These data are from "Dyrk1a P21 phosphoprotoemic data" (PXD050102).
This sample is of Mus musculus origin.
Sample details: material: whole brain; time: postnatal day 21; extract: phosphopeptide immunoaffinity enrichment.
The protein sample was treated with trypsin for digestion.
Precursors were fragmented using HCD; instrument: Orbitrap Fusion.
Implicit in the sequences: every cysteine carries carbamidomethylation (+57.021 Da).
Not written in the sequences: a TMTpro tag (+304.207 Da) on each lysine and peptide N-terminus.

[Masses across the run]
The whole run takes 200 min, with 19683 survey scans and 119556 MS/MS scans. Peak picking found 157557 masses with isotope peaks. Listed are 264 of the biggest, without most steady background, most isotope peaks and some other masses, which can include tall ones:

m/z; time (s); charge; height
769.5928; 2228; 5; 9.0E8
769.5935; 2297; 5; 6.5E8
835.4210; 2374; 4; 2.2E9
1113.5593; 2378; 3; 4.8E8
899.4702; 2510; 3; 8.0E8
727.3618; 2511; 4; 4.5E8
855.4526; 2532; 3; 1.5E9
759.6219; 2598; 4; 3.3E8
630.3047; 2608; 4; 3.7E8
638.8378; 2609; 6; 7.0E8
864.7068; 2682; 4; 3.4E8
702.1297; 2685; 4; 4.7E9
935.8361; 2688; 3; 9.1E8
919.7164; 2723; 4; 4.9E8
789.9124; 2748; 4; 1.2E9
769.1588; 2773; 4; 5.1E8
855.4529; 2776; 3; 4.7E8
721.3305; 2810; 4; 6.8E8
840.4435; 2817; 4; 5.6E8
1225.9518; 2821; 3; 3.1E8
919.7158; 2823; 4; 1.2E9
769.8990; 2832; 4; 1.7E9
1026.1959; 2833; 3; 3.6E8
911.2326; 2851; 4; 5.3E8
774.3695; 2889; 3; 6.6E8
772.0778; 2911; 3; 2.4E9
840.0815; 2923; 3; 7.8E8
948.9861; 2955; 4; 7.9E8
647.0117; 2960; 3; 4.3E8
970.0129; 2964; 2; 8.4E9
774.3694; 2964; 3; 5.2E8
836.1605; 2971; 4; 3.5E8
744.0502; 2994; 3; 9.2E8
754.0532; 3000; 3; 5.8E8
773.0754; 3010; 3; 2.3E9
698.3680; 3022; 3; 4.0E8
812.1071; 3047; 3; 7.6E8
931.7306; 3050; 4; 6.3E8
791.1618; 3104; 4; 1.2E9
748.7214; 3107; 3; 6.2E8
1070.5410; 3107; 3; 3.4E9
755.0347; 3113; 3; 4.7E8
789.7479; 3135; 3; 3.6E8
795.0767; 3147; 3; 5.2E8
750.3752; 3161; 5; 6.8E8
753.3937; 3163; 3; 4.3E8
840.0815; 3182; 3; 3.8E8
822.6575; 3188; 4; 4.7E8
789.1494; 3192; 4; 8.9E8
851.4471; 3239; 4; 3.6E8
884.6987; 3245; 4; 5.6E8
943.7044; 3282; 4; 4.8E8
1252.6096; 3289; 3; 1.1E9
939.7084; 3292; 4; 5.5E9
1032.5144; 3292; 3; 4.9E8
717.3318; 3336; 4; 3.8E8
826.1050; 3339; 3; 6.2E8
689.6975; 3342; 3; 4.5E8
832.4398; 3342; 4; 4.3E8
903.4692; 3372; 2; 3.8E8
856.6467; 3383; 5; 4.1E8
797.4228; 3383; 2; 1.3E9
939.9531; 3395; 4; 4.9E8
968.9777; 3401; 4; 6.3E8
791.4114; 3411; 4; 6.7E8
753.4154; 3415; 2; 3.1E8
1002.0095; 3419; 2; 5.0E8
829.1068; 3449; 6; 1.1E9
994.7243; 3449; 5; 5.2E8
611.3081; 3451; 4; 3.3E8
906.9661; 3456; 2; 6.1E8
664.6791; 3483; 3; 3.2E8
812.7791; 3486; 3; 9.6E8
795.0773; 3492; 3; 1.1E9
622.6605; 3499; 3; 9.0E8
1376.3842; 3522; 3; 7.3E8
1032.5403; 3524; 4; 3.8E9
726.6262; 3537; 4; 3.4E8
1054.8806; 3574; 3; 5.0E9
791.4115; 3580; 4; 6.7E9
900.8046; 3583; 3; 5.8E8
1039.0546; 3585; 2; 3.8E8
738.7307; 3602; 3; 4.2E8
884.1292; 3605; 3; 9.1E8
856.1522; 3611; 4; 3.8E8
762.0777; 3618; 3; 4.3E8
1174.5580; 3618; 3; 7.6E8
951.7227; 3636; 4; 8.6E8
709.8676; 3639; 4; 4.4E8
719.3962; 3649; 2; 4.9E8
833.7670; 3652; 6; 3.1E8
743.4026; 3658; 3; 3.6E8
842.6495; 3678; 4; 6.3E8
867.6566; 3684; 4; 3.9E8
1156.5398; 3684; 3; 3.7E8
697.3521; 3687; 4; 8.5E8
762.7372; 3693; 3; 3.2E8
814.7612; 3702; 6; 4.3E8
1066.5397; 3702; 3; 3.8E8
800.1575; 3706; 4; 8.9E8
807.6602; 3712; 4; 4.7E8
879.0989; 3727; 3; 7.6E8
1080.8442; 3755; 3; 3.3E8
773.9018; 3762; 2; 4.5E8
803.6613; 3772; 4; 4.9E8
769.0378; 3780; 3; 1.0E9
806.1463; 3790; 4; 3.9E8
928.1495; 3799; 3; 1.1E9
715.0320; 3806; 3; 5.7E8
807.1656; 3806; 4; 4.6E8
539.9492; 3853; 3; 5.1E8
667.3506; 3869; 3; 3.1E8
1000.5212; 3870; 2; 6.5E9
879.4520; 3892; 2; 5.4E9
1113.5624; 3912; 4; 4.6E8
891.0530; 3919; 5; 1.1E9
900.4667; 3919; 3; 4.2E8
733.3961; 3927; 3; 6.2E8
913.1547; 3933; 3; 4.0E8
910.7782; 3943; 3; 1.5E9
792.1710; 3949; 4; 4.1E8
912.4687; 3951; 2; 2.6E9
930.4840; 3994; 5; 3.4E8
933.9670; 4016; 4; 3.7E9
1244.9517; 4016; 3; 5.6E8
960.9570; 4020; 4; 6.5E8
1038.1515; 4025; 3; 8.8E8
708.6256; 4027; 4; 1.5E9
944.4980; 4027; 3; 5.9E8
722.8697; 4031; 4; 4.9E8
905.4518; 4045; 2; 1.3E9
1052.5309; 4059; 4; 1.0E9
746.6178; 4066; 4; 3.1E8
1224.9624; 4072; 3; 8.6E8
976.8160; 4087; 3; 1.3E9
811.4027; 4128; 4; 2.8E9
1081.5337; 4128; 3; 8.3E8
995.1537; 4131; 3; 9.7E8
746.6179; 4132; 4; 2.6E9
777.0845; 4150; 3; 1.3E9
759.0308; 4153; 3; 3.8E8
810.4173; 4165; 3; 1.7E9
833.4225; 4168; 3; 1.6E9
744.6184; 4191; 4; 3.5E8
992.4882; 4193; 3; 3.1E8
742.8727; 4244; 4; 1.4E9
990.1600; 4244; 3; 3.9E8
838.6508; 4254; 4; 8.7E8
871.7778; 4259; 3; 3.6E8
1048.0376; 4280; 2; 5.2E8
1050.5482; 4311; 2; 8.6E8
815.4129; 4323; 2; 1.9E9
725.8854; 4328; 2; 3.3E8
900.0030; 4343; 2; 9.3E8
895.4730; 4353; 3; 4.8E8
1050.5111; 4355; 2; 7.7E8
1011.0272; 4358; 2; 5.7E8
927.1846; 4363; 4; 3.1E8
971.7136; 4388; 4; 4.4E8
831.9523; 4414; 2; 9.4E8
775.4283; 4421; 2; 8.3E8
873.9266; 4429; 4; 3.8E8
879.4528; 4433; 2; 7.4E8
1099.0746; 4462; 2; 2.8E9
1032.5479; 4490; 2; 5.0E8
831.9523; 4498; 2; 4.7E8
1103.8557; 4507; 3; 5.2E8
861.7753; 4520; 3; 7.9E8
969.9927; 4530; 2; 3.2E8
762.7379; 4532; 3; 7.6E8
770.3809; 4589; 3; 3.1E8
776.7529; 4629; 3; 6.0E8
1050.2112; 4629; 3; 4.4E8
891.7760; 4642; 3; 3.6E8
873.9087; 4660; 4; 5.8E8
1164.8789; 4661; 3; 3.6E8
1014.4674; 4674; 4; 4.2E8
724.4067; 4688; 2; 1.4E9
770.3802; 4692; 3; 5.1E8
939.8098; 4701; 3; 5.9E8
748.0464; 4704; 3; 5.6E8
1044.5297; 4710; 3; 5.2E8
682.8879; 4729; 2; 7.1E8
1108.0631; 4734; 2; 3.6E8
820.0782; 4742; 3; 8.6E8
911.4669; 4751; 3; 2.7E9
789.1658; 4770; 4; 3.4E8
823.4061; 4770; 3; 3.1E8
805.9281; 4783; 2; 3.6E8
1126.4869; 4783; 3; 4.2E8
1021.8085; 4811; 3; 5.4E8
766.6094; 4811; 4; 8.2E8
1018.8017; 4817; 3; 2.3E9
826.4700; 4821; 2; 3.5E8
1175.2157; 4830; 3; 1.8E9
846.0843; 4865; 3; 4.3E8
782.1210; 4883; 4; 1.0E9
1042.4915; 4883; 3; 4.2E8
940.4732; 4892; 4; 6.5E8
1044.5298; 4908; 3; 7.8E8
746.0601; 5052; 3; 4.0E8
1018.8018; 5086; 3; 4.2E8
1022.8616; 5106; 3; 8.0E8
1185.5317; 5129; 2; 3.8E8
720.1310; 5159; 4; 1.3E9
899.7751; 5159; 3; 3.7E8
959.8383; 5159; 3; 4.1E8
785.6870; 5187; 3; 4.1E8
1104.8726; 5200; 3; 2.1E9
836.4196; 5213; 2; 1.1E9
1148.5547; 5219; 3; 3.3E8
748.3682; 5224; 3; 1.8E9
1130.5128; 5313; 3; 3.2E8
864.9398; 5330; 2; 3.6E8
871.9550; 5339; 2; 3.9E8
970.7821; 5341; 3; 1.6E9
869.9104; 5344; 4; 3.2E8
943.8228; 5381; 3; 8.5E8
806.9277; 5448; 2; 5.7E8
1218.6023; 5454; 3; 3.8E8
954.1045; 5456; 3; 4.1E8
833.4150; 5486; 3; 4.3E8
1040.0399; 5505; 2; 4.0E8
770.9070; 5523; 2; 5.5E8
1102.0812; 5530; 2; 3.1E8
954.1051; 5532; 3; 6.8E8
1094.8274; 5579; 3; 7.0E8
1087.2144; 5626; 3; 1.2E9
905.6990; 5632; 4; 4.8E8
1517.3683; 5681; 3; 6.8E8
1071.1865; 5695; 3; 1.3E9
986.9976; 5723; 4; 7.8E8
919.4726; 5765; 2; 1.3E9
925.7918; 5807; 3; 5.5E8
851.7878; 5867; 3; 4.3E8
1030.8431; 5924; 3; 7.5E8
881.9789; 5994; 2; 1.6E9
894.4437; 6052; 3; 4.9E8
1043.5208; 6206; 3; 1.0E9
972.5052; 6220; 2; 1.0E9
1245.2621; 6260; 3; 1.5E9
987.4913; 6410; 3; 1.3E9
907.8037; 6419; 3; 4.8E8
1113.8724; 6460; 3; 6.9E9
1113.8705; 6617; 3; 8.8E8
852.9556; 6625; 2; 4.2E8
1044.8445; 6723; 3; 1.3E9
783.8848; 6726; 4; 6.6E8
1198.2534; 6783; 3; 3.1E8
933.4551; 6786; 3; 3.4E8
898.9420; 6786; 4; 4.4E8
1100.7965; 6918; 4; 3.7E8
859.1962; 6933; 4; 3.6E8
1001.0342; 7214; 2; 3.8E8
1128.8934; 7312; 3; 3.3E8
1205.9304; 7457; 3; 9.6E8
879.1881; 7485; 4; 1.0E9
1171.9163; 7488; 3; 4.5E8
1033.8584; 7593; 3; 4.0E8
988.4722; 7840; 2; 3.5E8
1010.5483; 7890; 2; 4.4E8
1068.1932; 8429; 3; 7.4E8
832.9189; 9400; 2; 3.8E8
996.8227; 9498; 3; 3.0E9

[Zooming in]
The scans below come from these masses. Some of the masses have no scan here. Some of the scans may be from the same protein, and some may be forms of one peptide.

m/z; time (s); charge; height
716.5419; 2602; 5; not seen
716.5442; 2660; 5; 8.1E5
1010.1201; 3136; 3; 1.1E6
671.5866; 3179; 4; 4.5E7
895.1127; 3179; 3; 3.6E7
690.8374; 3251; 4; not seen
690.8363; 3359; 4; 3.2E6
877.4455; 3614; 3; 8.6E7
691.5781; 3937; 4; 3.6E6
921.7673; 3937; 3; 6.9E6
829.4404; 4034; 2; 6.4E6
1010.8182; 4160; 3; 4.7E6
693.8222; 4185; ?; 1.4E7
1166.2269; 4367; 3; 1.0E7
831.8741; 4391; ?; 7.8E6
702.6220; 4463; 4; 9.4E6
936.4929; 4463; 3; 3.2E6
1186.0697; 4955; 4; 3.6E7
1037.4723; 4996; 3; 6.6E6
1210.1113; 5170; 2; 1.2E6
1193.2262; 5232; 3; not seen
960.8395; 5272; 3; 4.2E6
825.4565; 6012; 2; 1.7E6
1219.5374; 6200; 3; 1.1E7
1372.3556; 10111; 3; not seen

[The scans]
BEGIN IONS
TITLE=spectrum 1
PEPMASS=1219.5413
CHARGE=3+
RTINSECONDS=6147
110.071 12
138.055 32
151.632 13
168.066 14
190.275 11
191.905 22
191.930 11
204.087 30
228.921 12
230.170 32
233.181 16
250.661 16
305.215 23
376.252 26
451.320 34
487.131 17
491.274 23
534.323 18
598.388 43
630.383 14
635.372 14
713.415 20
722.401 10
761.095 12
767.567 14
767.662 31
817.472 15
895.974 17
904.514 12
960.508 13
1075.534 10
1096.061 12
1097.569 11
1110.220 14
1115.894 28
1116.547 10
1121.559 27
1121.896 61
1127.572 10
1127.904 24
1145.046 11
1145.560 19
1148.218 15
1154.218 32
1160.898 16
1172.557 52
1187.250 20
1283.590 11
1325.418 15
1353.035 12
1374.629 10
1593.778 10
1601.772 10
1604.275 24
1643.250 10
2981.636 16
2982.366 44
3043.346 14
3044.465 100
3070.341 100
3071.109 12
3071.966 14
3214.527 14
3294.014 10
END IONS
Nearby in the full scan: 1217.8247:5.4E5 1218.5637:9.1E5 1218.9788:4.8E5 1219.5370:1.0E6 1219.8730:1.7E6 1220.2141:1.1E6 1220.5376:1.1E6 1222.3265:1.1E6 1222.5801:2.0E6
Peak annotations:
451.320  y1
598.388  y2
713.415  y3
1172.557  y7
376.252  b1
534.323  b3
635.372  b4
722.401  b5
1283.590  y8-NH3
817.472  b6-H2O
904.514  b7-H3PO4
305.215  tag ion
Assignment: ASATSLS[+79.9663]GS[+79.9663]DS[+79.9663]ETEGKQPCSDDFK, 40% or ASATSLS[+79.9663]GSDS[+79.9663]ET[+79.9663]EGKQPCSDDFK, 20% or ASATSLS[+79.9663]GS[+79.9663]DSET[+79.9663]EGKQPCSDDFK, 15% or ASATSLSGS[+79.9663]DS[+79.9663]ET[+79.9663]EGKQPCSDDFK, 5%

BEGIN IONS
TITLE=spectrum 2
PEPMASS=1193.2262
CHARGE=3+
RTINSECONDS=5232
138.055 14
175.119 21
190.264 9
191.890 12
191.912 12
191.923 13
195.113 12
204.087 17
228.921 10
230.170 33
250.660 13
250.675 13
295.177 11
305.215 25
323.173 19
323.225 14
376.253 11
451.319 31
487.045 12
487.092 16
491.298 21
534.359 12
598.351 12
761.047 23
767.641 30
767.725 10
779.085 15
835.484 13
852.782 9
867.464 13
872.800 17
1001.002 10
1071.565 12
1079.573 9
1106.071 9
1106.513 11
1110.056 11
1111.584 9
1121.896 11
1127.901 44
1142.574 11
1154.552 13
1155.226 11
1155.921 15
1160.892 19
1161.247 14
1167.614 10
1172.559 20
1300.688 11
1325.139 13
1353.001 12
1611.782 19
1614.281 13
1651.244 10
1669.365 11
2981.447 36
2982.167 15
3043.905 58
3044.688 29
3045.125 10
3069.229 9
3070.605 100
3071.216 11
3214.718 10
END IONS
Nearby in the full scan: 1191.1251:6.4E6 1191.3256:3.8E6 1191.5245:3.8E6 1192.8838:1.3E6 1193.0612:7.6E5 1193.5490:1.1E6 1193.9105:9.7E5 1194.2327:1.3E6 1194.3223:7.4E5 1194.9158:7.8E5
Peak annotations:
451.319  y1
1172.559  y7
376.253  b1
835.484  b6
1154.552  y7-H2O
1110.056  y14-NH3(2+)
305.215  tag ion
Assignment: ASATSLS[+79.9663]GS[+79.9663]DSETEGKQPCSDDFK isolated at M+1, 10% or ASATSLS[+79.9663]GSDS[+79.9663]ETEGKQPCSDDFK isolated at M+1, 10% or ASATSLSGS[+79.9663]DS[+79.9663]ETEGKQPCSDDFK isolated at M+1, 10%

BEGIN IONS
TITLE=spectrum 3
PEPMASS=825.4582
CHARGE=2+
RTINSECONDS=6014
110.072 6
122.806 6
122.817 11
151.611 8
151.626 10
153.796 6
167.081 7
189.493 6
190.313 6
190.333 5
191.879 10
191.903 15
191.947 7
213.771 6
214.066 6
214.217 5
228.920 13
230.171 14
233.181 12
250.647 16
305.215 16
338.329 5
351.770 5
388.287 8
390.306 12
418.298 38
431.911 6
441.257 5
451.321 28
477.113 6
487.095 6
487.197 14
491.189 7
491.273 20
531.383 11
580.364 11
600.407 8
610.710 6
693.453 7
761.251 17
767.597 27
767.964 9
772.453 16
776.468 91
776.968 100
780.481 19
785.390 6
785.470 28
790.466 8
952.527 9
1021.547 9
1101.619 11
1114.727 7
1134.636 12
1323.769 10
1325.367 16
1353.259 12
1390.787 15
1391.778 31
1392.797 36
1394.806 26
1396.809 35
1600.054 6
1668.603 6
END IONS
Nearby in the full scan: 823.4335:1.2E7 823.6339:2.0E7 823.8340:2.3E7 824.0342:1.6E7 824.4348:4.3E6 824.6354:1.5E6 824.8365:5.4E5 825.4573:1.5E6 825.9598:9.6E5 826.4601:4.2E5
Peak annotations:
451.321  y1
580.364  y2
693.453  y3
780.481  y4
952.527  y6
418.298  b1
531.383  b2
1021.547  y7-H3PO4
1134.636  y8-H3PO4
600.407  b3-H3PO4
772.453  b5-H3PO4
1101.619  b8-H3PO4
390.306  a1
776.468  prec-H3PO4(2+)
305.215  tag ion
776.968  prec-H3PO4(2+) iso1
Assignment: LLS[+79.9663]GDSIEK, 95%

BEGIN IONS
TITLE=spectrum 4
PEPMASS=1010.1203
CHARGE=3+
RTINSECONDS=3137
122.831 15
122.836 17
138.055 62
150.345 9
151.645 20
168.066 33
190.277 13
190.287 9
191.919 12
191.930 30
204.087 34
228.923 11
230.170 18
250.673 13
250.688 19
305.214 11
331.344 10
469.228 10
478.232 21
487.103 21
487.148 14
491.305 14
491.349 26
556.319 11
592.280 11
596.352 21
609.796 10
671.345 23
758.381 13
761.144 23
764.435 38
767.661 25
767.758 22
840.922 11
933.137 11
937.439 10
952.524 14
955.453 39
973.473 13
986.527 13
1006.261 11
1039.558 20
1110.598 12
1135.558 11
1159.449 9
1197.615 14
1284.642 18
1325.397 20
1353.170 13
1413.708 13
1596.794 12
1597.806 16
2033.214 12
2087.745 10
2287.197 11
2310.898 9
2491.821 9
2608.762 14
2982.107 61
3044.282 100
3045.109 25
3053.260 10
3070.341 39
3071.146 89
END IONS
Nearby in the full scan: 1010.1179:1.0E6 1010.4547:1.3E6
Peak annotations:
596.352  y5
764.435  y7
952.524  y9
1039.558  y10
1110.598  y11
1197.615  y12
1284.642  y13
1596.794  y16
556.319  b2
671.345  b3
758.381  b4
955.453  b6-H3PO4
478.232  b6-H3PO4(2+)
305.214  tag ion
1597.806  y16 iso1
Assignment: NHDSS[+79.9663]QPTT[+79.9663]PSQSSASSTPAPNLPR, 65% or NHDSSQPT[+79.9663]T[+79.9663]PSQSSASSTPAPNLPR, 15% or NHDSS[+79.9663]QPT[+79.9663]TPSQSSASSTPAPNLPR, 10% or NHDS[+79.9663]SQPTT[+79.9663]PSQSSASSTPAPNLPR, 5%

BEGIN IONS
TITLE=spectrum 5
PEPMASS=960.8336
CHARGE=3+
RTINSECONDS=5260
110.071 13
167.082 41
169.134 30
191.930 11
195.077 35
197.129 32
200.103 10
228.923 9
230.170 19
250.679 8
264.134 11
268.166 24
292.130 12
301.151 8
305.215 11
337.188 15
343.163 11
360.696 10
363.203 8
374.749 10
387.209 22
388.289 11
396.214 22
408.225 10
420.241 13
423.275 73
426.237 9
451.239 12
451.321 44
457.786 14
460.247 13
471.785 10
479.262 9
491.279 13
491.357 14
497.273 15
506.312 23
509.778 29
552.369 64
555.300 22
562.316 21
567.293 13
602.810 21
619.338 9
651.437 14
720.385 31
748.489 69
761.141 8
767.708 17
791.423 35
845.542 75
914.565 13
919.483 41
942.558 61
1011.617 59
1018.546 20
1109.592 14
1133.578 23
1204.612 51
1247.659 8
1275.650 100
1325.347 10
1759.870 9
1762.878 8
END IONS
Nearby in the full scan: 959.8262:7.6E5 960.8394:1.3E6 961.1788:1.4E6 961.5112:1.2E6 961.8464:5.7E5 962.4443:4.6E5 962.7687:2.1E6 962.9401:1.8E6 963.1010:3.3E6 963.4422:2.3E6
Peak annotations:
451.321  y1
552.369  y2
651.437  y3
748.489  y4
374.749  y4(2+)
845.542  y5
423.275  y5(2+)
1109.592  y7
555.300  y7(2+)
420.241  b1
491.279  b2
562.316  b3
619.338  b4
720.385  b5
791.423  b6
919.483  b7
1018.546  b8
1133.578  b9
1204.612  b10
1275.650  b11
914.565  y6-H3PO4
457.786  y6-H3PO4(2+)
1011.617  y7-H3PO4
506.312  y7-H3PO4(2+)
1247.659  a11
169.134  int. PV-CO
197.129  int. PV
200.103  int. AQ
268.166  int. APV
301.151  int. TAQ
343.163  int. QVD
426.237  int. PVASA
497.273  int. PVASAA
305.215  tag ion
Assignment: DAAGTAQVDAAPVASAAPS[+79.9663]PPVTK, 99%

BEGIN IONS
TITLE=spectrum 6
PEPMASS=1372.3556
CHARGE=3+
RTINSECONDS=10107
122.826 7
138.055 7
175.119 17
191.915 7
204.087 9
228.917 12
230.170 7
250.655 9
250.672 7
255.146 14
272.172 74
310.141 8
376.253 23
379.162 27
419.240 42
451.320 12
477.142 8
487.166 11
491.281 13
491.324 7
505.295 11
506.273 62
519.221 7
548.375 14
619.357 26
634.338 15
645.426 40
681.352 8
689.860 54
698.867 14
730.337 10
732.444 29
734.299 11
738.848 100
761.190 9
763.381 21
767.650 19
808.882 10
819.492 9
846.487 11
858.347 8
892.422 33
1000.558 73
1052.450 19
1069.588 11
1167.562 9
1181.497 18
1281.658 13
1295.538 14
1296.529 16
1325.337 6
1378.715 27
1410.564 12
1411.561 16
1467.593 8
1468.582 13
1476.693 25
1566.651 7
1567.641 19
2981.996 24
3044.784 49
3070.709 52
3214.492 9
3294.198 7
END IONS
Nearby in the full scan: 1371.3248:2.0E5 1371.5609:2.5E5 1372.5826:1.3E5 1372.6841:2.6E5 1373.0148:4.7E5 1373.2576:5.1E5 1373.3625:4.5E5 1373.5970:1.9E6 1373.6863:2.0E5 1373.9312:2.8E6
Peak annotations: no ion series assigned
Assignment: unassigned

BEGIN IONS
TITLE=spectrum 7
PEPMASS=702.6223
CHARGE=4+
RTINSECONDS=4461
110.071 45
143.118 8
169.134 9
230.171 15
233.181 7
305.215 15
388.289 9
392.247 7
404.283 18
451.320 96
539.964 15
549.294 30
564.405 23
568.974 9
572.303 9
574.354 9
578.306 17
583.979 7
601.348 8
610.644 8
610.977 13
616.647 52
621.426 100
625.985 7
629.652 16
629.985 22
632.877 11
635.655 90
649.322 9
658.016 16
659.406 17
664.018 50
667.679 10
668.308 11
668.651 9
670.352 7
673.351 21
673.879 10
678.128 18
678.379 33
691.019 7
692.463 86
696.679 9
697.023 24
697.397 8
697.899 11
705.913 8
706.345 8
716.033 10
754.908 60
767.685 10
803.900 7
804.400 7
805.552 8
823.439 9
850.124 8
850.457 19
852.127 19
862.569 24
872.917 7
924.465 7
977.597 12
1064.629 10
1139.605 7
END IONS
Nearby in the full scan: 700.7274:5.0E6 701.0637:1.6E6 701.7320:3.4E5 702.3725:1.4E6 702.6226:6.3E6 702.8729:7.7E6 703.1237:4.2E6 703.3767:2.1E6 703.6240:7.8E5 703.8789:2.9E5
Peak annotations:
451.320  y1
564.405  y2
621.426  y3
692.463  y4
805.552  y5
862.569  y6
977.597  y7
1064.629  y8
601.348  y9(2+)
392.247  b1
803.900  b8(2+)
668.308  b12(3+)
574.354  b3-H3PO4
632.877  b6-H3PO4(2+)
673.351  b6-NH3(2+)
697.397  b7-H3PO4(2+)
754.908  b8-H3PO4(2+)
823.439  b9-H3PO4(2+)
924.465  b11-H3PO4(2+)
678.128  prec-H3PO4(4+)
110.071  imm. H
305.215  tag ion
678.379  prec-H3PO4(4+) iso1
697.899  b7-H3PO4(2+) iso1
804.400  b8(2+) iso1
Assignment: SLS[+79.9663]EEKEDHSDGLAGLK, 95% or S[+79.9663]LSEEKEDHSDGLAGLK, 5%

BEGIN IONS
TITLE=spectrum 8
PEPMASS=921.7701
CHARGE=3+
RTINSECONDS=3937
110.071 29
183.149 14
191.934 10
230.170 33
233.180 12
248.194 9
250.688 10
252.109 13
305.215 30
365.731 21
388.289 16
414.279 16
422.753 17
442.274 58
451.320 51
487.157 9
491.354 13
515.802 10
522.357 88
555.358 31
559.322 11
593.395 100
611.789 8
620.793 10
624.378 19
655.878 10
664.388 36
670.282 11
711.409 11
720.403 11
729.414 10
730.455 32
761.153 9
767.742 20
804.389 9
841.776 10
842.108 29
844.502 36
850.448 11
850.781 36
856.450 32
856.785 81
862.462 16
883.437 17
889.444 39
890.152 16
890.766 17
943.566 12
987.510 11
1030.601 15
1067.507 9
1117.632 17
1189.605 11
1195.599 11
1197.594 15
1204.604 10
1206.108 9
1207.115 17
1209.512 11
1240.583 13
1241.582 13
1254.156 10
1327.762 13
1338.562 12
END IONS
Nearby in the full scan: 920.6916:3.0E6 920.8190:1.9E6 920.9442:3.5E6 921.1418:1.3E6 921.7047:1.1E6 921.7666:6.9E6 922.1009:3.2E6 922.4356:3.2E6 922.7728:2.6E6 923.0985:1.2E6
Peak annotations:
451.320  y1
522.357  y2
593.395  y3
730.455  y4
365.731  y4(2+)
844.502  y5
422.753  y5(2+)
943.566  y6
1030.601  y7
515.802  y7(2+)
1117.632  y8
559.322  y8(2+)
1327.762  y10
664.388  y10(2+)
442.274  b1
555.358  b2
655.878  y10-NH3(2+)
624.378  b3-H2O
711.409  b4-H2O
1209.512  b8-H3PO4
1338.562  b9-H3PO4
414.279  a1
252.109  int. NH
110.071  imm. H
305.215  tag ion
Assignment: HLSST[+79.9663]S[+79.9663]DDEPLSSVNHAAK, 35% or HLS[+79.9663]STS[+79.9663]DDEPLSSVNHAAK, 25% or HLSS[+79.9663]TS[+79.9663]DDEPLSSVNHAAK, 20% or HLS[+79.9663]ST[+79.9663]SDDEPLSSVNHAAK, 10%

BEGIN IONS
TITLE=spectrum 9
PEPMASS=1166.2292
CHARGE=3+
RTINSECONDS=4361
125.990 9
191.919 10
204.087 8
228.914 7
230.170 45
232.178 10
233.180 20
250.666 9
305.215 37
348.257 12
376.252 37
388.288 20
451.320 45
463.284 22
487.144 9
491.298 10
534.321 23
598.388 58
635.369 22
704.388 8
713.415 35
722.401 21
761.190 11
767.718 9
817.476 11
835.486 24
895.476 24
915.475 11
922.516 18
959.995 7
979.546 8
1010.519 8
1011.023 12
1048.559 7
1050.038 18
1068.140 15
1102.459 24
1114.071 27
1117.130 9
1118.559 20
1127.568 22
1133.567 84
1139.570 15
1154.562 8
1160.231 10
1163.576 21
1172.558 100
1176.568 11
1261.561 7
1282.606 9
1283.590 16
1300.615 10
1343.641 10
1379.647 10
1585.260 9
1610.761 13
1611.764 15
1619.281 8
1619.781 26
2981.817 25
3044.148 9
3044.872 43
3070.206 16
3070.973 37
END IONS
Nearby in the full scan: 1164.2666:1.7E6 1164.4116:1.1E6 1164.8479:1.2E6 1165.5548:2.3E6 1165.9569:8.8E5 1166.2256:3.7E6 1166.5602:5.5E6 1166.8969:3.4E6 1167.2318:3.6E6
Peak annotations:
451.320  y1
598.388  y2
713.415  y3
915.475  y5
1172.558  y7
1300.615  y8
895.476  y10(2+)
959.995  y11(2+)
1010.519  y12(2+)
1118.559  y14(2+)
376.252  b1
463.284  b2
534.321  b3
635.369  b4
722.401  b5
835.486  b6
922.516  b7
979.546  b8
1261.561  b10
1282.606  y8-H2O
1283.590  y8-NH3
704.388  b5-H2O
817.476  b6-H2O
1048.559  b9-H3PO4
1163.576  b10-H3PO4
1050.038  b16-H3PO4(2+)
1114.071  b17-H3PO4(2+)
1343.641  b21-H3PO4(2+)
348.257  a1
1133.567  prec-H3PO4(3+)
1160.231  prec-H2O(3+)
305.215  tag ion
1011.023  y12(2+) iso1
Assignment: ASATSLSGS[+79.9663]DSETEGKQPCSDDFK, 98%

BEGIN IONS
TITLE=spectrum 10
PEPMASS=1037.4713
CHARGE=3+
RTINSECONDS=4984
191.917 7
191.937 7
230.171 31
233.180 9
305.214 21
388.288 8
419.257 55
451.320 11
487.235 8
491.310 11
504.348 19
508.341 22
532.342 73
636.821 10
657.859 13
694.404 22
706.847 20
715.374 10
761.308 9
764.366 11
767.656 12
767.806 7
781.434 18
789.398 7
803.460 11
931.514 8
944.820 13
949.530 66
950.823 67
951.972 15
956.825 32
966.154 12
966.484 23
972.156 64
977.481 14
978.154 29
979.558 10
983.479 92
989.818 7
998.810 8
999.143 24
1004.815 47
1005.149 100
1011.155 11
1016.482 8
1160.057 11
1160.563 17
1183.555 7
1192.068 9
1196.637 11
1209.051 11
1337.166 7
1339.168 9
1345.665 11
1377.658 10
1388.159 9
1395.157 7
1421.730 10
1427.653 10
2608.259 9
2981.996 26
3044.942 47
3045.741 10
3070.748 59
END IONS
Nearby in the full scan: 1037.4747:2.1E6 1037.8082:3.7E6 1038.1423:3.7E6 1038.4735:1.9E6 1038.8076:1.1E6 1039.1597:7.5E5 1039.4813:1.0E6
Peak annotations:
451.320  y1
508.341  y2
694.404  y4
781.434  y5
949.530  y7
636.821  y9(2+)
419.257  b1
532.342  b2
803.460  b5
1196.637  b8
491.310  y2-NH3
931.514  y7-H2O
706.847  y11-H3PO4(2+)
764.366  y12-H3PO4(2+)
1421.730  b11-CH4SO
504.348  a2
1004.815  prec-H3PO4(3+)
305.214  tag ion
1005.149  prec-H3PO4(3+) iso1
Assignment: NLPSSM[+15.9949]FVSSDDAS[+79.9663]RS[+79.9663]PASGEGK, 98%

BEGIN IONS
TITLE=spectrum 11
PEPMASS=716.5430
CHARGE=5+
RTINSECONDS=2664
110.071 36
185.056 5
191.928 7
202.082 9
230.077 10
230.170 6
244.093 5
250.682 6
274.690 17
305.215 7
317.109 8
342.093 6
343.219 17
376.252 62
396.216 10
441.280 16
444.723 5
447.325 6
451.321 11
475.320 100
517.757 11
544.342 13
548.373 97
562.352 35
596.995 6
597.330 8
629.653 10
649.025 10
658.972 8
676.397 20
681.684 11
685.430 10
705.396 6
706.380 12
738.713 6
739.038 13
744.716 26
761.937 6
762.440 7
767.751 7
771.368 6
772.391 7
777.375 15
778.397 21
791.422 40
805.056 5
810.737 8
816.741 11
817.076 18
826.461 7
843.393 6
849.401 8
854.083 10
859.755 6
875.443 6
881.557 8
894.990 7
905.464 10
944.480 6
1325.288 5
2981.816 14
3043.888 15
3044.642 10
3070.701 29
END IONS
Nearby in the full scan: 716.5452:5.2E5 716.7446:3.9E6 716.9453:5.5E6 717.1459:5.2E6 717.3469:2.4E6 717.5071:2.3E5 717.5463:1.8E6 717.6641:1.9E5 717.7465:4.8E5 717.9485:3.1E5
Peak annotations:
451.321  y1
548.373  y2
274.690  y2(2+)
685.430  y3
343.219  y3(2+)
881.557  y5
441.280  y5(2+)
875.443  y12(2+)
629.653  y13(3+)
681.684  y15(3+)
739.038  y17(3+)
810.737  y19(3+)
376.252  b1
475.320  b2
562.352  b3
676.397  b4
791.422  b5
905.464  b6
705.396  y10-H3PO4(2+)
761.937  y11-H3PO4(2+)
826.461  y12-H3PO4(2+)
894.990  y13-H3PO4(2+)
544.342  b3-H2O
447.325  a2
202.082  int. SN
230.077  int. ND
244.093  int. NE
317.109  int. SND
110.071  imm. H
305.215  tag ion
762.440  y11-H3PO4(2+) iso1
Assignment: AVSNDNEDTNGDGVHEITSRDS[+79.9663]PVHPK, 70% or AVSNDNEDTNGDGVHEITS[+79.9663]RDSPVHPK, 20% or AVSNDNEDTNGDGVHEIT[+79.9663]SRDSPVHPK, 10%

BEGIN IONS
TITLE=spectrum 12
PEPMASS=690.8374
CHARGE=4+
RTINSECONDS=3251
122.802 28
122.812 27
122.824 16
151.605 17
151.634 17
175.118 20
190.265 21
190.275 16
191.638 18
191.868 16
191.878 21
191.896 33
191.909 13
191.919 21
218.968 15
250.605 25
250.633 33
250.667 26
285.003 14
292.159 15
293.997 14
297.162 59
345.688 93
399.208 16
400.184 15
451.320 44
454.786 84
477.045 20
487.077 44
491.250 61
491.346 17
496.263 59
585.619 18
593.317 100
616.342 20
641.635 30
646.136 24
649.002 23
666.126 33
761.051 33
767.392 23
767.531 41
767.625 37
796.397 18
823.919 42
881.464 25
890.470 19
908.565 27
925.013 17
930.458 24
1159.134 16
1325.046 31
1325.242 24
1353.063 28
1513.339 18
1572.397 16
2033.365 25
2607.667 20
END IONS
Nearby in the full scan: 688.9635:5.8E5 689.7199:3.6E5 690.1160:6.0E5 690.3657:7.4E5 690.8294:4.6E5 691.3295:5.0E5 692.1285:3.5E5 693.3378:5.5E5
Peak annotations:
175.118  y1
399.208  y3
496.263  y4
593.317  y5
297.162  y5(2+)
345.688  y6(2+)
890.470  y8
908.565  b6-H3PO4
454.786  b6-H3PO4(2+)
930.458  b17-H3PO4(2+)
Assignment: GLRPPT[+79.9663]PT[+79.9663]PSGGSGSGSLPPPSHR, 25% or GLRPPT[+79.9663]PTPSGGSGS[+79.9663]GSLPPPSHR, 20% or GLRPPT[+79.9663]PTPS[+79.9663]GGSGSGSLPPPSHR, 15% or GLRPPT[+79.9663]PTPSGGS[+79.9663]GSGSLPPPSHR, 15%

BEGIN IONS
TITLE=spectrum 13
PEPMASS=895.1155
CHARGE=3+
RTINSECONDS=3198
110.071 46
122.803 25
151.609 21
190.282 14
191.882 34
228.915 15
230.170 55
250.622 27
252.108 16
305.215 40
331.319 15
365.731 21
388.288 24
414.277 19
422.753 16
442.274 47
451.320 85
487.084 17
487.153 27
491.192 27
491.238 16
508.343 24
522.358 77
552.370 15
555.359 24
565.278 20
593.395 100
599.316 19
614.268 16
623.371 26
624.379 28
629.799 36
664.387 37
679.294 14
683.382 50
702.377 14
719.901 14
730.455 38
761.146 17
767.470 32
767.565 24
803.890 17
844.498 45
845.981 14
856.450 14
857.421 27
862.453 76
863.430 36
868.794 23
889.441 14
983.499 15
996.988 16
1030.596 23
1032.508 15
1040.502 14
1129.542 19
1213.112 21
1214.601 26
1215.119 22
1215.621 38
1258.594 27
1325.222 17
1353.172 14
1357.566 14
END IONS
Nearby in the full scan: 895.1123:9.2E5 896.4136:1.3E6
Peak annotations:
451.320  y1
522.358  y2
593.395  y3
730.455  y4
365.731  y4(2+)
844.498  y5
422.753  y5(2+)
1030.596  y7
664.387  y10(2+)
442.274  b1
555.359  b2
614.268  b8(2+)
719.901  y11-H2O(2+)
624.379  b3-H3PO4
1129.542  b8-H3PO4
565.278  b8-H3PO4(2+)
1258.594  b9-H3PO4
629.799  b9-H3PO4(2+)
996.988  b16-H3PO4(2+)
1032.508  b17-H3PO4(2+)
414.277  a1
862.453  prec-H3PO4(3+)
889.441  prec-NH3(3+)
252.108  int. NH
110.071  imm. H
305.215  tag ion
Assignment: HLS[+79.9663]STSDDEPLSSVNHAAK, 45% or HLSS[+79.9663]TSDDEPLSSVNHAAK, 25% or HLSSTS[+79.9663]DDEPLSSVNHAAK, 15% or HLSST[+79.9663]SDDEPLSSVNHAAK, 10%

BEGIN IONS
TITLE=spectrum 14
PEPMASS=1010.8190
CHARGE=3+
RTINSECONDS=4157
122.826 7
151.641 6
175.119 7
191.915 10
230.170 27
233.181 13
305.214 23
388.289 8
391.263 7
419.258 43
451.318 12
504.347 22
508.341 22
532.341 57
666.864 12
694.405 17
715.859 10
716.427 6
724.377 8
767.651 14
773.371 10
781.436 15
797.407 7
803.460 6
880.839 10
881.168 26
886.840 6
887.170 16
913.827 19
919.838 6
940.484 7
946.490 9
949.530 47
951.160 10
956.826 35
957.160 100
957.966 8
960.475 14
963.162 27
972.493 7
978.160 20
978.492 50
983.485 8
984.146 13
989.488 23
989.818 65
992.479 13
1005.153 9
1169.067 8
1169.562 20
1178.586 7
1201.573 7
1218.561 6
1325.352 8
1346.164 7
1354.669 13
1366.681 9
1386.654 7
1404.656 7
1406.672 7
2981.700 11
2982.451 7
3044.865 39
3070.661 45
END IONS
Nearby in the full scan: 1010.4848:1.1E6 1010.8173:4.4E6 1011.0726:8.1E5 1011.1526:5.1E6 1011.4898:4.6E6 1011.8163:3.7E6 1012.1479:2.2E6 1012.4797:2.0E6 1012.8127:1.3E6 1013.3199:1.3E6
Relative to scan 10, the neutral mass is about 79.96 Da lighter. Recurring here: scan 10's b1, b2, b5, y1, y2, y4, y5 and y7.
Peak annotations:
451.318  y1
508.341  y2
694.405  y4
781.436  y5
949.530  y7
715.859  y11(2+)
773.371  y12(2+)
419.258  b1
532.341  b2
716.427  b4
803.460  b5
957.966  b15(2+)
666.864  y11-H3PO4(2+)
724.377  y12-H3PO4(2+)
992.479  b16-H3PO4(2+)
391.263  a1
504.347  a2
978.160  prec-H3PO4(3+)
989.488  prec-CH4SO(3+)
1005.153  prec-NH3(3+)
305.214  tag ion
978.492  prec-H3PO4(3+) iso1
989.818  prec-CH4SO(3+) iso1
Assignment: NLPSSM[+15.9949]FVSSDDASRS[+79.9663]PASGEGK, 95%

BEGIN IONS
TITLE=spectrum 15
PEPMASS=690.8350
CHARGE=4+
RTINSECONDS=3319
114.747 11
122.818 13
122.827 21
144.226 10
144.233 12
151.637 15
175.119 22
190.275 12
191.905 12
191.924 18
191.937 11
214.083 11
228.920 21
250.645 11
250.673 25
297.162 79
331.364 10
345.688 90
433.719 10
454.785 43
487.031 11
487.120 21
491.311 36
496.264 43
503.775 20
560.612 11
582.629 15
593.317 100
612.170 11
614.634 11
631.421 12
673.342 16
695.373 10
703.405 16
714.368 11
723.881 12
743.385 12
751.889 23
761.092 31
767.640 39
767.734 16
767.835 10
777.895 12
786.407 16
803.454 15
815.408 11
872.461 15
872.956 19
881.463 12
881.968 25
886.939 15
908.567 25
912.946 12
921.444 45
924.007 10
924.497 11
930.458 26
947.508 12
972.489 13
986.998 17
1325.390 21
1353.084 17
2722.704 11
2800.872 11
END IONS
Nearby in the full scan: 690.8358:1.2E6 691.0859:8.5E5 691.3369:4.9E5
Peak annotations:
175.119  y1
496.264  y4
593.317  y5
297.162  y5(2+)
345.688  y6(2+)
803.454  y7
947.508  y9
631.421  b3
503.775  b6(2+)
751.889  b12(2+)
673.342  y6-NH3
908.567  b6-H3PO4
454.785  b6-H3PO4(2+)
714.368  b11-H2O(2+)
786.407  b13-H3PO4(2+)
886.939  b16-H3PO4(2+)
930.458  b17-H3PO4(2+)
986.998  b18-H3PO4(2+)
Assignment: GLRPPT[+79.9663]PTPSGGS[+79.9663]GSGSLPPPSHR, 30% or GLRPPT[+79.9663]PT[+79.9663]PSGGSGSGSLPPPSHR, 20% or GLRPPT[+79.9663]PTPSGGSGS[+79.9663]GSLPPPSHR, 20% or GLRPPT[+79.9663]PTPS[+79.9663]GGSGSGSLPPPSHR, 15%

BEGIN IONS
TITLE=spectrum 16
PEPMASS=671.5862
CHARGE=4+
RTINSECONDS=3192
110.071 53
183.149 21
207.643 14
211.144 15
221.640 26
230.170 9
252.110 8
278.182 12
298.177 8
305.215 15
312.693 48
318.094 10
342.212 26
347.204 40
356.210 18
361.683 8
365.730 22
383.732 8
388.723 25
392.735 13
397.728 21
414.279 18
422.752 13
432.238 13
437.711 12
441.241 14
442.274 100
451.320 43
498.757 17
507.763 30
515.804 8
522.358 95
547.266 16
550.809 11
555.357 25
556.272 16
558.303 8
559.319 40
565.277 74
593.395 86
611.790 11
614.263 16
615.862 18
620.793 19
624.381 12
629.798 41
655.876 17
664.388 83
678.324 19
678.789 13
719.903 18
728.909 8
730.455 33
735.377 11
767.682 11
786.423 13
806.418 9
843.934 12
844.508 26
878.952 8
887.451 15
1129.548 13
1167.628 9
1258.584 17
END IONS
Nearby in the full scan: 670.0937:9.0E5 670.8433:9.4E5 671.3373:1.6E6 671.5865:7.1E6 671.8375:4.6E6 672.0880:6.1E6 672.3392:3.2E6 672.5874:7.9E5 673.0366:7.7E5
Peak annotations:
451.320  y1
522.358  y2
593.395  y3
730.455  y4
365.730  y4(2+)
422.752  y5(2+)
515.804  y7(2+)
559.319  y8(2+)
615.862  y9(2+)
664.388  y10(2+)
728.909  y11(2+)
786.423  y12(2+)
843.934  y13(2+)
887.451  y14(2+)
442.274  b1
221.640  b1(2+)
555.357  b2
278.182  b2(2+)
361.683  b3(2+)
614.263  b8(2+)
678.789  b9(2+)
550.809  y8-NH3(2+)
655.876  y10-NH3(2+)
719.903  y11-H2O(2+)
624.381  b3-H3PO4
312.693  b3-H3PO4(2+)
356.210  b4-H3PO4(2+)
507.763  b7-H3PO4(2+)
1129.548  b8-H3PO4
565.277  b8-H3PO4(2+)
1258.584  b9-H3PO4
629.798  b9-H3PO4(2+)
678.324  b10-H3PO4(2+)
414.279  a1
183.149  int. PL-CO
211.144  int. PL
252.110  int. NH
298.177  int. PLS
318.094  int. SDD
110.071  imm. H
305.215  tag ion
Assignment: HLS[+79.9663]STSDDEPLSSVNHAAK, 98%

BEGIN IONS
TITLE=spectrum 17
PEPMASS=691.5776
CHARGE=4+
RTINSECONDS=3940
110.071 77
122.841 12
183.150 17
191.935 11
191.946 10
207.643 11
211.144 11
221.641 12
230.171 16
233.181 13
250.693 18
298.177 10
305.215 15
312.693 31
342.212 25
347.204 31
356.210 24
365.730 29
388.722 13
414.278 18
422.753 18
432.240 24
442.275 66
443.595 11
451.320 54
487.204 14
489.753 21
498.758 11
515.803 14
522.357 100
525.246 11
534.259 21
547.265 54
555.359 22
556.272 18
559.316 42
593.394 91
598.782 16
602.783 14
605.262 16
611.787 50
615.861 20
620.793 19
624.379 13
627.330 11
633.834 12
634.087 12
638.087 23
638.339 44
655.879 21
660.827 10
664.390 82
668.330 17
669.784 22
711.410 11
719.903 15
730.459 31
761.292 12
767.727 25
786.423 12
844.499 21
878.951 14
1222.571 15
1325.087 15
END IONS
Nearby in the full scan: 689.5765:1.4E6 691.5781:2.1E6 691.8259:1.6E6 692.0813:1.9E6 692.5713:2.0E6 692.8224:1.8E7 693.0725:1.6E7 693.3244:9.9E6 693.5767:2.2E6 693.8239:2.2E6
Relative to scan 16, this peptide measures about 79.97 Da heavier. The peaks in common include scan 16's y4, y4(2+), y5(2+), y7(2+), y8(2+), y9(2+), y10(2+) and y12(2+).
Peak annotations:
451.320  y1
522.357  y2
593.394  y3
730.459  y4
365.730  y4(2+)
844.499  y5
422.753  y5(2+)
515.803  y7(2+)
559.316  y8(2+)
615.861  y9(2+)
664.390  y10(2+)
786.423  y12(2+)
442.275  b1
221.641  b1(2+)
555.359  b2
655.879  y10-NH3(2+)
719.903  y11-H2O(2+)
624.379  b3-H3PO4
312.693  b3-H3PO4(2+)
711.410  b4-H3PO4
356.210  b4-H3PO4(2+)
605.262  b8-H3PO4(2+)
669.784  b9-H3PO4(2+)
414.278  a1
183.150  int. PL-CO
211.144  int. PL
298.177  int. PLS
110.071  imm. H
305.215  tag ion
Assignment: HLS[+79.9663]STS[+79.9663]DDEPLSSVNHAAK, 60% or HLS[+79.9663]ST[+79.9663]SDDEPLSSVNHAAK, 25% or HLSS[+79.9663]TS[+79.9663]DDEPLSSVNHAAK, 5%

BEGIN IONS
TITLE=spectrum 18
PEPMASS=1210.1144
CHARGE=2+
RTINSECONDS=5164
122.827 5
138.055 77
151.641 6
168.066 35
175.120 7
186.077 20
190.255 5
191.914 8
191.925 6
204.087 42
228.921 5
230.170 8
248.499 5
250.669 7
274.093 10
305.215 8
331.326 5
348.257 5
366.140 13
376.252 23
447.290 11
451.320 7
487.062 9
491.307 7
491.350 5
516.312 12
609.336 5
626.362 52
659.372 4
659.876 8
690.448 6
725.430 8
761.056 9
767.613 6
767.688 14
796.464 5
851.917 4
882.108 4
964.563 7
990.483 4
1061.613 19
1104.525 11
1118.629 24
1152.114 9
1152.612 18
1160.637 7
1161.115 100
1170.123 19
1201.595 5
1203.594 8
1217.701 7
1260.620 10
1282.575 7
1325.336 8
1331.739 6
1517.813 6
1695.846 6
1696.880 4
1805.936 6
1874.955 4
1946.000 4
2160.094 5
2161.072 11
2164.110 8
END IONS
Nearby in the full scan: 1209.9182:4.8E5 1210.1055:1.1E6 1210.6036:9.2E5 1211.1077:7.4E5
Peak annotations:
175.120  y1
626.362  y6
725.430  y7
796.464  y8
964.563  y10
1061.613  y11
1118.629  y12
1217.701  y13
1331.739  y14
1517.813  y16
1805.936  y20
376.252  b1
447.290  b2
609.336  y6-NH3
1874.955  y21-H3PO4
1946.000  y22-H3PO4
516.312  b3-H3PO4
990.483  b9-H3PO4
1104.525  b10-H3PO4
1203.594  b11-H3PO4
1260.620  b12-H3PO4
1695.846  b17-H3PO4
348.257  a1
1161.115  prec-H3PO4(2+)
1201.595  prec-NH3(2+)
305.215  tag ion
Assignment: AAS[+79.9663]GGSSGENVGPPAAVPGPLSR, 75% or AASGGS[+79.9663]SGENVGPPAAVPGPLSR, 10% or AASGGSS[+79.9663]GENVGPPAAVPGPLSR, 5%

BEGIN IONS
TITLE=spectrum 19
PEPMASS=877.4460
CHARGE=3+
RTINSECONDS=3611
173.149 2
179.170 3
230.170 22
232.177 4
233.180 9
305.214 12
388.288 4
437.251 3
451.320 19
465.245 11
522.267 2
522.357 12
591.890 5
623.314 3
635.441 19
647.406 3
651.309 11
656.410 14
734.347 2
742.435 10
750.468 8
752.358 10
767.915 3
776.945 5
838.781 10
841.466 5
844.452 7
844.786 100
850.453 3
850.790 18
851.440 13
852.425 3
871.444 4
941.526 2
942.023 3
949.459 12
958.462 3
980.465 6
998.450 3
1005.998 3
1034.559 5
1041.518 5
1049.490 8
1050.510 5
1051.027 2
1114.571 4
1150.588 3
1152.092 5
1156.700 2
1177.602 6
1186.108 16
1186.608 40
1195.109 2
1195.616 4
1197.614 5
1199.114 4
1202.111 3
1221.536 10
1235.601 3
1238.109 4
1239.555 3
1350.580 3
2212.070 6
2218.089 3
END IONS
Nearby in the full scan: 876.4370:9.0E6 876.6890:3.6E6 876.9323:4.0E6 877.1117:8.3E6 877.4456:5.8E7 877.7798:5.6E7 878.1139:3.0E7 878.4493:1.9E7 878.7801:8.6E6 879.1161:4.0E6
Peak annotations:
451.320  y1
522.357  y2
635.441  y3
750.468  y4
591.890  y5(2+)
656.410  y6(2+)
742.435  y8(2+)
465.245  b1
522.267  b2
651.309  b3
752.358  b4
980.465  b6
998.450  b12(2+)
647.406  y6-H2O(2+)
776.945  y9-H3PO4(2+)
841.466  y10-H3PO4(2+)
941.526  y12-H3PO4(2+)
1034.559  y14-H3PO4(2+)
734.347  b4-H2O
1049.490  b7-H3PO4
1221.536  b9-H3PO4
1350.580  b10-H3PO4
949.459  b12-H3PO4(2+)
1005.998  b13-H3PO4(2+)
1041.518  b14-H3PO4(2+)
437.251  a1
623.314  a3
844.786  prec-H3PO4(3+)
871.444  prec-H2O(3+)
305.214  tag ion
942.023  y12-H3PO4(2+) iso1
Assignment: CGETVES[+79.9663]GDEKDLAK, 99%

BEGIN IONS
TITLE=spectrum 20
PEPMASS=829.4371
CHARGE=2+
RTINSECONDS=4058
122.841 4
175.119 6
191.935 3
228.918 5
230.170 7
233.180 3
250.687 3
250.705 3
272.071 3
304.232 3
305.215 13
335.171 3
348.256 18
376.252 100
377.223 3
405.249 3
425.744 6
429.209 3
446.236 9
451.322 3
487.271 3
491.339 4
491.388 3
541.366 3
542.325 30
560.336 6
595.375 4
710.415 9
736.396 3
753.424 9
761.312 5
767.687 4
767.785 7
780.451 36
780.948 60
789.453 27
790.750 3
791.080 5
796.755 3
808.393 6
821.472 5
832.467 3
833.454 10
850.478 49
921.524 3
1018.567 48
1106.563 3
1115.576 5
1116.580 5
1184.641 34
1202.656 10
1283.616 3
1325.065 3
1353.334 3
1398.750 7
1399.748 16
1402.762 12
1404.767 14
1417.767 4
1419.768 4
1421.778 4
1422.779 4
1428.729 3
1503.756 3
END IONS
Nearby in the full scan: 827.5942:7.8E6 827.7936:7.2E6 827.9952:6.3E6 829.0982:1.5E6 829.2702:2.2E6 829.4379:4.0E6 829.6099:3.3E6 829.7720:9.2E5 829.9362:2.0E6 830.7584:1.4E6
Peak annotations:
175.119  y1
446.236  y4
753.424  y7
850.478  y8
425.744  y8(2+)
921.524  y9
1018.567  y10
376.252  b1
808.393  b5
429.209  y4-NH3
736.396  y7-NH3
832.467  y8-H2O
833.454  y8-NH3
1184.641  y12-H3PO4
542.325  b3-H3PO4
710.415  b5-H3PO4
348.256  a1
780.451  prec-H3PO4(2+)
405.249  int. PPPL
305.215  tag ion
780.948  prec-H3PO4(2+) iso1
Assignment: APS[+79.9663]PAPPPLPSSR, 99%

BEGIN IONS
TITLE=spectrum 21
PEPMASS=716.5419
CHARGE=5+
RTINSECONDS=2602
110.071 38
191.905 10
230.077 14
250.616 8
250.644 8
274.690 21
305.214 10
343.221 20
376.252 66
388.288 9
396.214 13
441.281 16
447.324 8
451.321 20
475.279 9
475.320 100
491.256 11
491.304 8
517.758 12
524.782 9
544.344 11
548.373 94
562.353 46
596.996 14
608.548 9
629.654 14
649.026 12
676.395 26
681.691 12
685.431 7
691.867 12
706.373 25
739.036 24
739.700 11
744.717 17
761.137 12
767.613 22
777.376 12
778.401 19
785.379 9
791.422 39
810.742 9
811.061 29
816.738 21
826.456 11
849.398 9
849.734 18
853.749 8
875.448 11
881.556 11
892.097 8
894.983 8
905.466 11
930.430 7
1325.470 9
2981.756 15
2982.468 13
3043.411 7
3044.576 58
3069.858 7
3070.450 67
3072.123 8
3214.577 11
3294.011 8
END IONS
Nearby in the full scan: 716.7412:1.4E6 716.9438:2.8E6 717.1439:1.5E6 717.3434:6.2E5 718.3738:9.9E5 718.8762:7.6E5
Peak annotations:
451.321  y1
548.373  y2
274.690  y2(2+)
685.431  y3
343.221  y3(2+)
881.556  y5
441.281  y5(2+)
524.782  y6(2+)
875.448  y12(2+)
629.654  y13(3+)
681.691  y15(3+)
739.036  y17(3+)
376.252  b1
475.320  b2
562.353  b3
676.395  b4
791.422  b5
905.466  b6
826.456  y12-H3PO4(2+)
894.983  y13-H3PO4(2+)
544.344  b3-H2O
447.324  a2
230.077  int. ND
110.071  imm. H
305.214  tag ion
Assignment: AVSNDNEDTNGDGVHEITSRDS[+79.9663]PVHPK, 85% or AVSNDNEDTNGDGVHEITS[+79.9663]RDSPVHPK, 10%

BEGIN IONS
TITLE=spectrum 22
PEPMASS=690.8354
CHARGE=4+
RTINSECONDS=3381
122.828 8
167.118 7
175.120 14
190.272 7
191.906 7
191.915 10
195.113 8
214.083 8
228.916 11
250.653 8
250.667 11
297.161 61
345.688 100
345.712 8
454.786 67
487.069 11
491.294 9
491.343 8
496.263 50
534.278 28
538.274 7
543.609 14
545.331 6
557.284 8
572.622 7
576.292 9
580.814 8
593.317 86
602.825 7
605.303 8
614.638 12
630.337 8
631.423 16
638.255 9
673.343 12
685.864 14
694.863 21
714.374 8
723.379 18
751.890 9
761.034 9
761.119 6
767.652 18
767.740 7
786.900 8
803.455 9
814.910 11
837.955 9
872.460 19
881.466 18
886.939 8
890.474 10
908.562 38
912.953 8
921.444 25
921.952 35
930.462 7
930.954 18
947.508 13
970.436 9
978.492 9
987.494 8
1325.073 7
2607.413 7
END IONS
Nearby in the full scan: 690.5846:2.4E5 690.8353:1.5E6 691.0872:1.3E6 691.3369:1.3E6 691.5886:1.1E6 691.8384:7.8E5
Peak annotations:
175.120  y1
496.263  y4
593.317  y5
297.161  y5(2+)
345.688  y6(2+)
803.455  y7
947.508  y9
631.423  b3
602.825  b8(2+)
694.863  b10(2+)
723.379  b11(2+)
751.890  b12(2+)
576.292  y5-NH3
673.343  y6-NH3
908.562  b6-H3PO4
454.786  b6-H3PO4(2+)
685.864  b10-H2O(2+)
714.374  b11-H2O(2+)
814.910  b14-H3PO4(2+)
886.939  b16-H3PO4(2+)
970.436  b17-H2O(2+)
167.118  int. PP-CO
195.113  int. PP
Assignment: GLRPPT[+79.9663]PTPSGGS[+79.9663]GSGSLPPPSHR, 45% or GLRPPT[+79.9663]PTPS[+79.9663]GGSGSGSLPPPSHR, 30% or GLRPPT[+79.9663]PTPSGGSGS[+79.9663]GSLPPPSHR, 20%

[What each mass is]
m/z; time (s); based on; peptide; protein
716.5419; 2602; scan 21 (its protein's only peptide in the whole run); AVSNDNEDTNGDGVHEITSRDS[+79.9663]PVHPK (site uncertain); Ahi1 (rests on one peptide)
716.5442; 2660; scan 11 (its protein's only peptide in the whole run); AVSNDNEDTNGDGVHEITSRDS[+79.9663]PVHPK (site uncertain); Ahi1 (rests on one peptide)
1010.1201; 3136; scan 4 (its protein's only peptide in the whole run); NHDSS[+79.9663]QPTT[+79.9663]PSQSSASSTPAPNLPR (site uncertain); Mvb12b (rests on one peptide)
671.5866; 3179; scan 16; HLS[+79.9663]STSDDEPLSSVNHAAK; Cmtr1
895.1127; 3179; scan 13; HLS[+79.9663]STSDDEPLSSVNHAAK (site uncertain); Cmtr1
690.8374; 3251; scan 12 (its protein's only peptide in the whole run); GLRPPT[+79.9663]PT[+79.9663]PSGGSGSGSLPPPSHR (only a guess); Syngap1, if the peptide is right (rests on one peptide)
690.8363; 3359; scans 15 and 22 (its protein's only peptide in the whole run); GLRPPT[+79.9663]PTPSGGS[+79.9663]GSGSLPPPSHR (site uncertain); Syngap1 (rests on one peptide)
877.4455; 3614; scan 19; CGETVES[+79.9663]GDEKDLAK; Dbr1
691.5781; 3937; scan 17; HLS[+79.9663]STS[+79.9663]DDEPLSSVNHAAK (site uncertain); Cmtr1
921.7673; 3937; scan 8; HLSST[+79.9663]S[+79.9663]DDEPLSSVNHAAK (site uncertain); Cmtr1
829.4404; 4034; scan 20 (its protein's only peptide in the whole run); APS[+79.9663]PAPPPLPSSR; Baiap2l2 (rests on one peptide)
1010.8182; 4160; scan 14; NLPSSM[+15.9949]FVSSDDASRS[+79.9663]PASGEGK; Dbr1
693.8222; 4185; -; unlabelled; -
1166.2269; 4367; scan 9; ASATSLSGS[+79.9663]DSETEGKQPCSDDFK; Cmtr1
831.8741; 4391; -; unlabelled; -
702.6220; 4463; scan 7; SLS[+79.9663]EEKEDHSDGLAGLK (site uncertain); Mast2
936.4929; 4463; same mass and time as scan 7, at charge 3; SLS[+79.9663]EEKEDHSDGLAGLK (site uncertain); Mast2
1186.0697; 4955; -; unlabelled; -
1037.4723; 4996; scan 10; NLPSSM[+15.9949]FVSSDDAS[+79.9663]RS[+79.9663]PASGEGK; Dbr1
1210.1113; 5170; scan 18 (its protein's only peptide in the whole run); AAS[+79.9663]GGSSGENVGPPAAVPGPLSR (site uncertain); Taok2 (or a close relative) (rests on one peptide)
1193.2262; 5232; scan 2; ASATSLS[+79.9663]GS[+79.9663]DSETEGKQPCSDDFK isolated at M+1 (only a guess); Cmtr1, if the peptide is right
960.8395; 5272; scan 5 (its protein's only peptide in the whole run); DAAGTAQVDAAPVASAAPS[+79.9663]PPVTK; Tbcc (rests on one peptide)
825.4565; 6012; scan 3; LLS[+79.9663]GDSIEK; Mast2
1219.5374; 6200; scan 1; ASATSLS[+79.9663]GS[+79.9663]DS[+79.9663]ETEGKQPCSDDFK (site uncertain); Cmtr1
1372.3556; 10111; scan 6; unlabelled; -

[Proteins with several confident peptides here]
- Scans 1, 8, 9, 13, 16 and 17: 2 peptides of Cap-specific mRNA (nucleoside-2'-O-)-methyltransferase 1 (Cmtr1, Q9DBC3). These scans cover residues 25-67 of its 837 residues. Scan 2 may belong here too.
- Scans 3 and 7: 2 peptides of Microtubule-associated serine/threonine-protein kinase 2 (Mast2, Q60592). These scans cover residues 815-831 and 968-976 of its 1734 residues.
- Scans 10, 14 and 19: 2 peptides of Lariat debranching enzyme (Dbr1, Q923B1). These scans cover residues 476-513 of its 550 residues.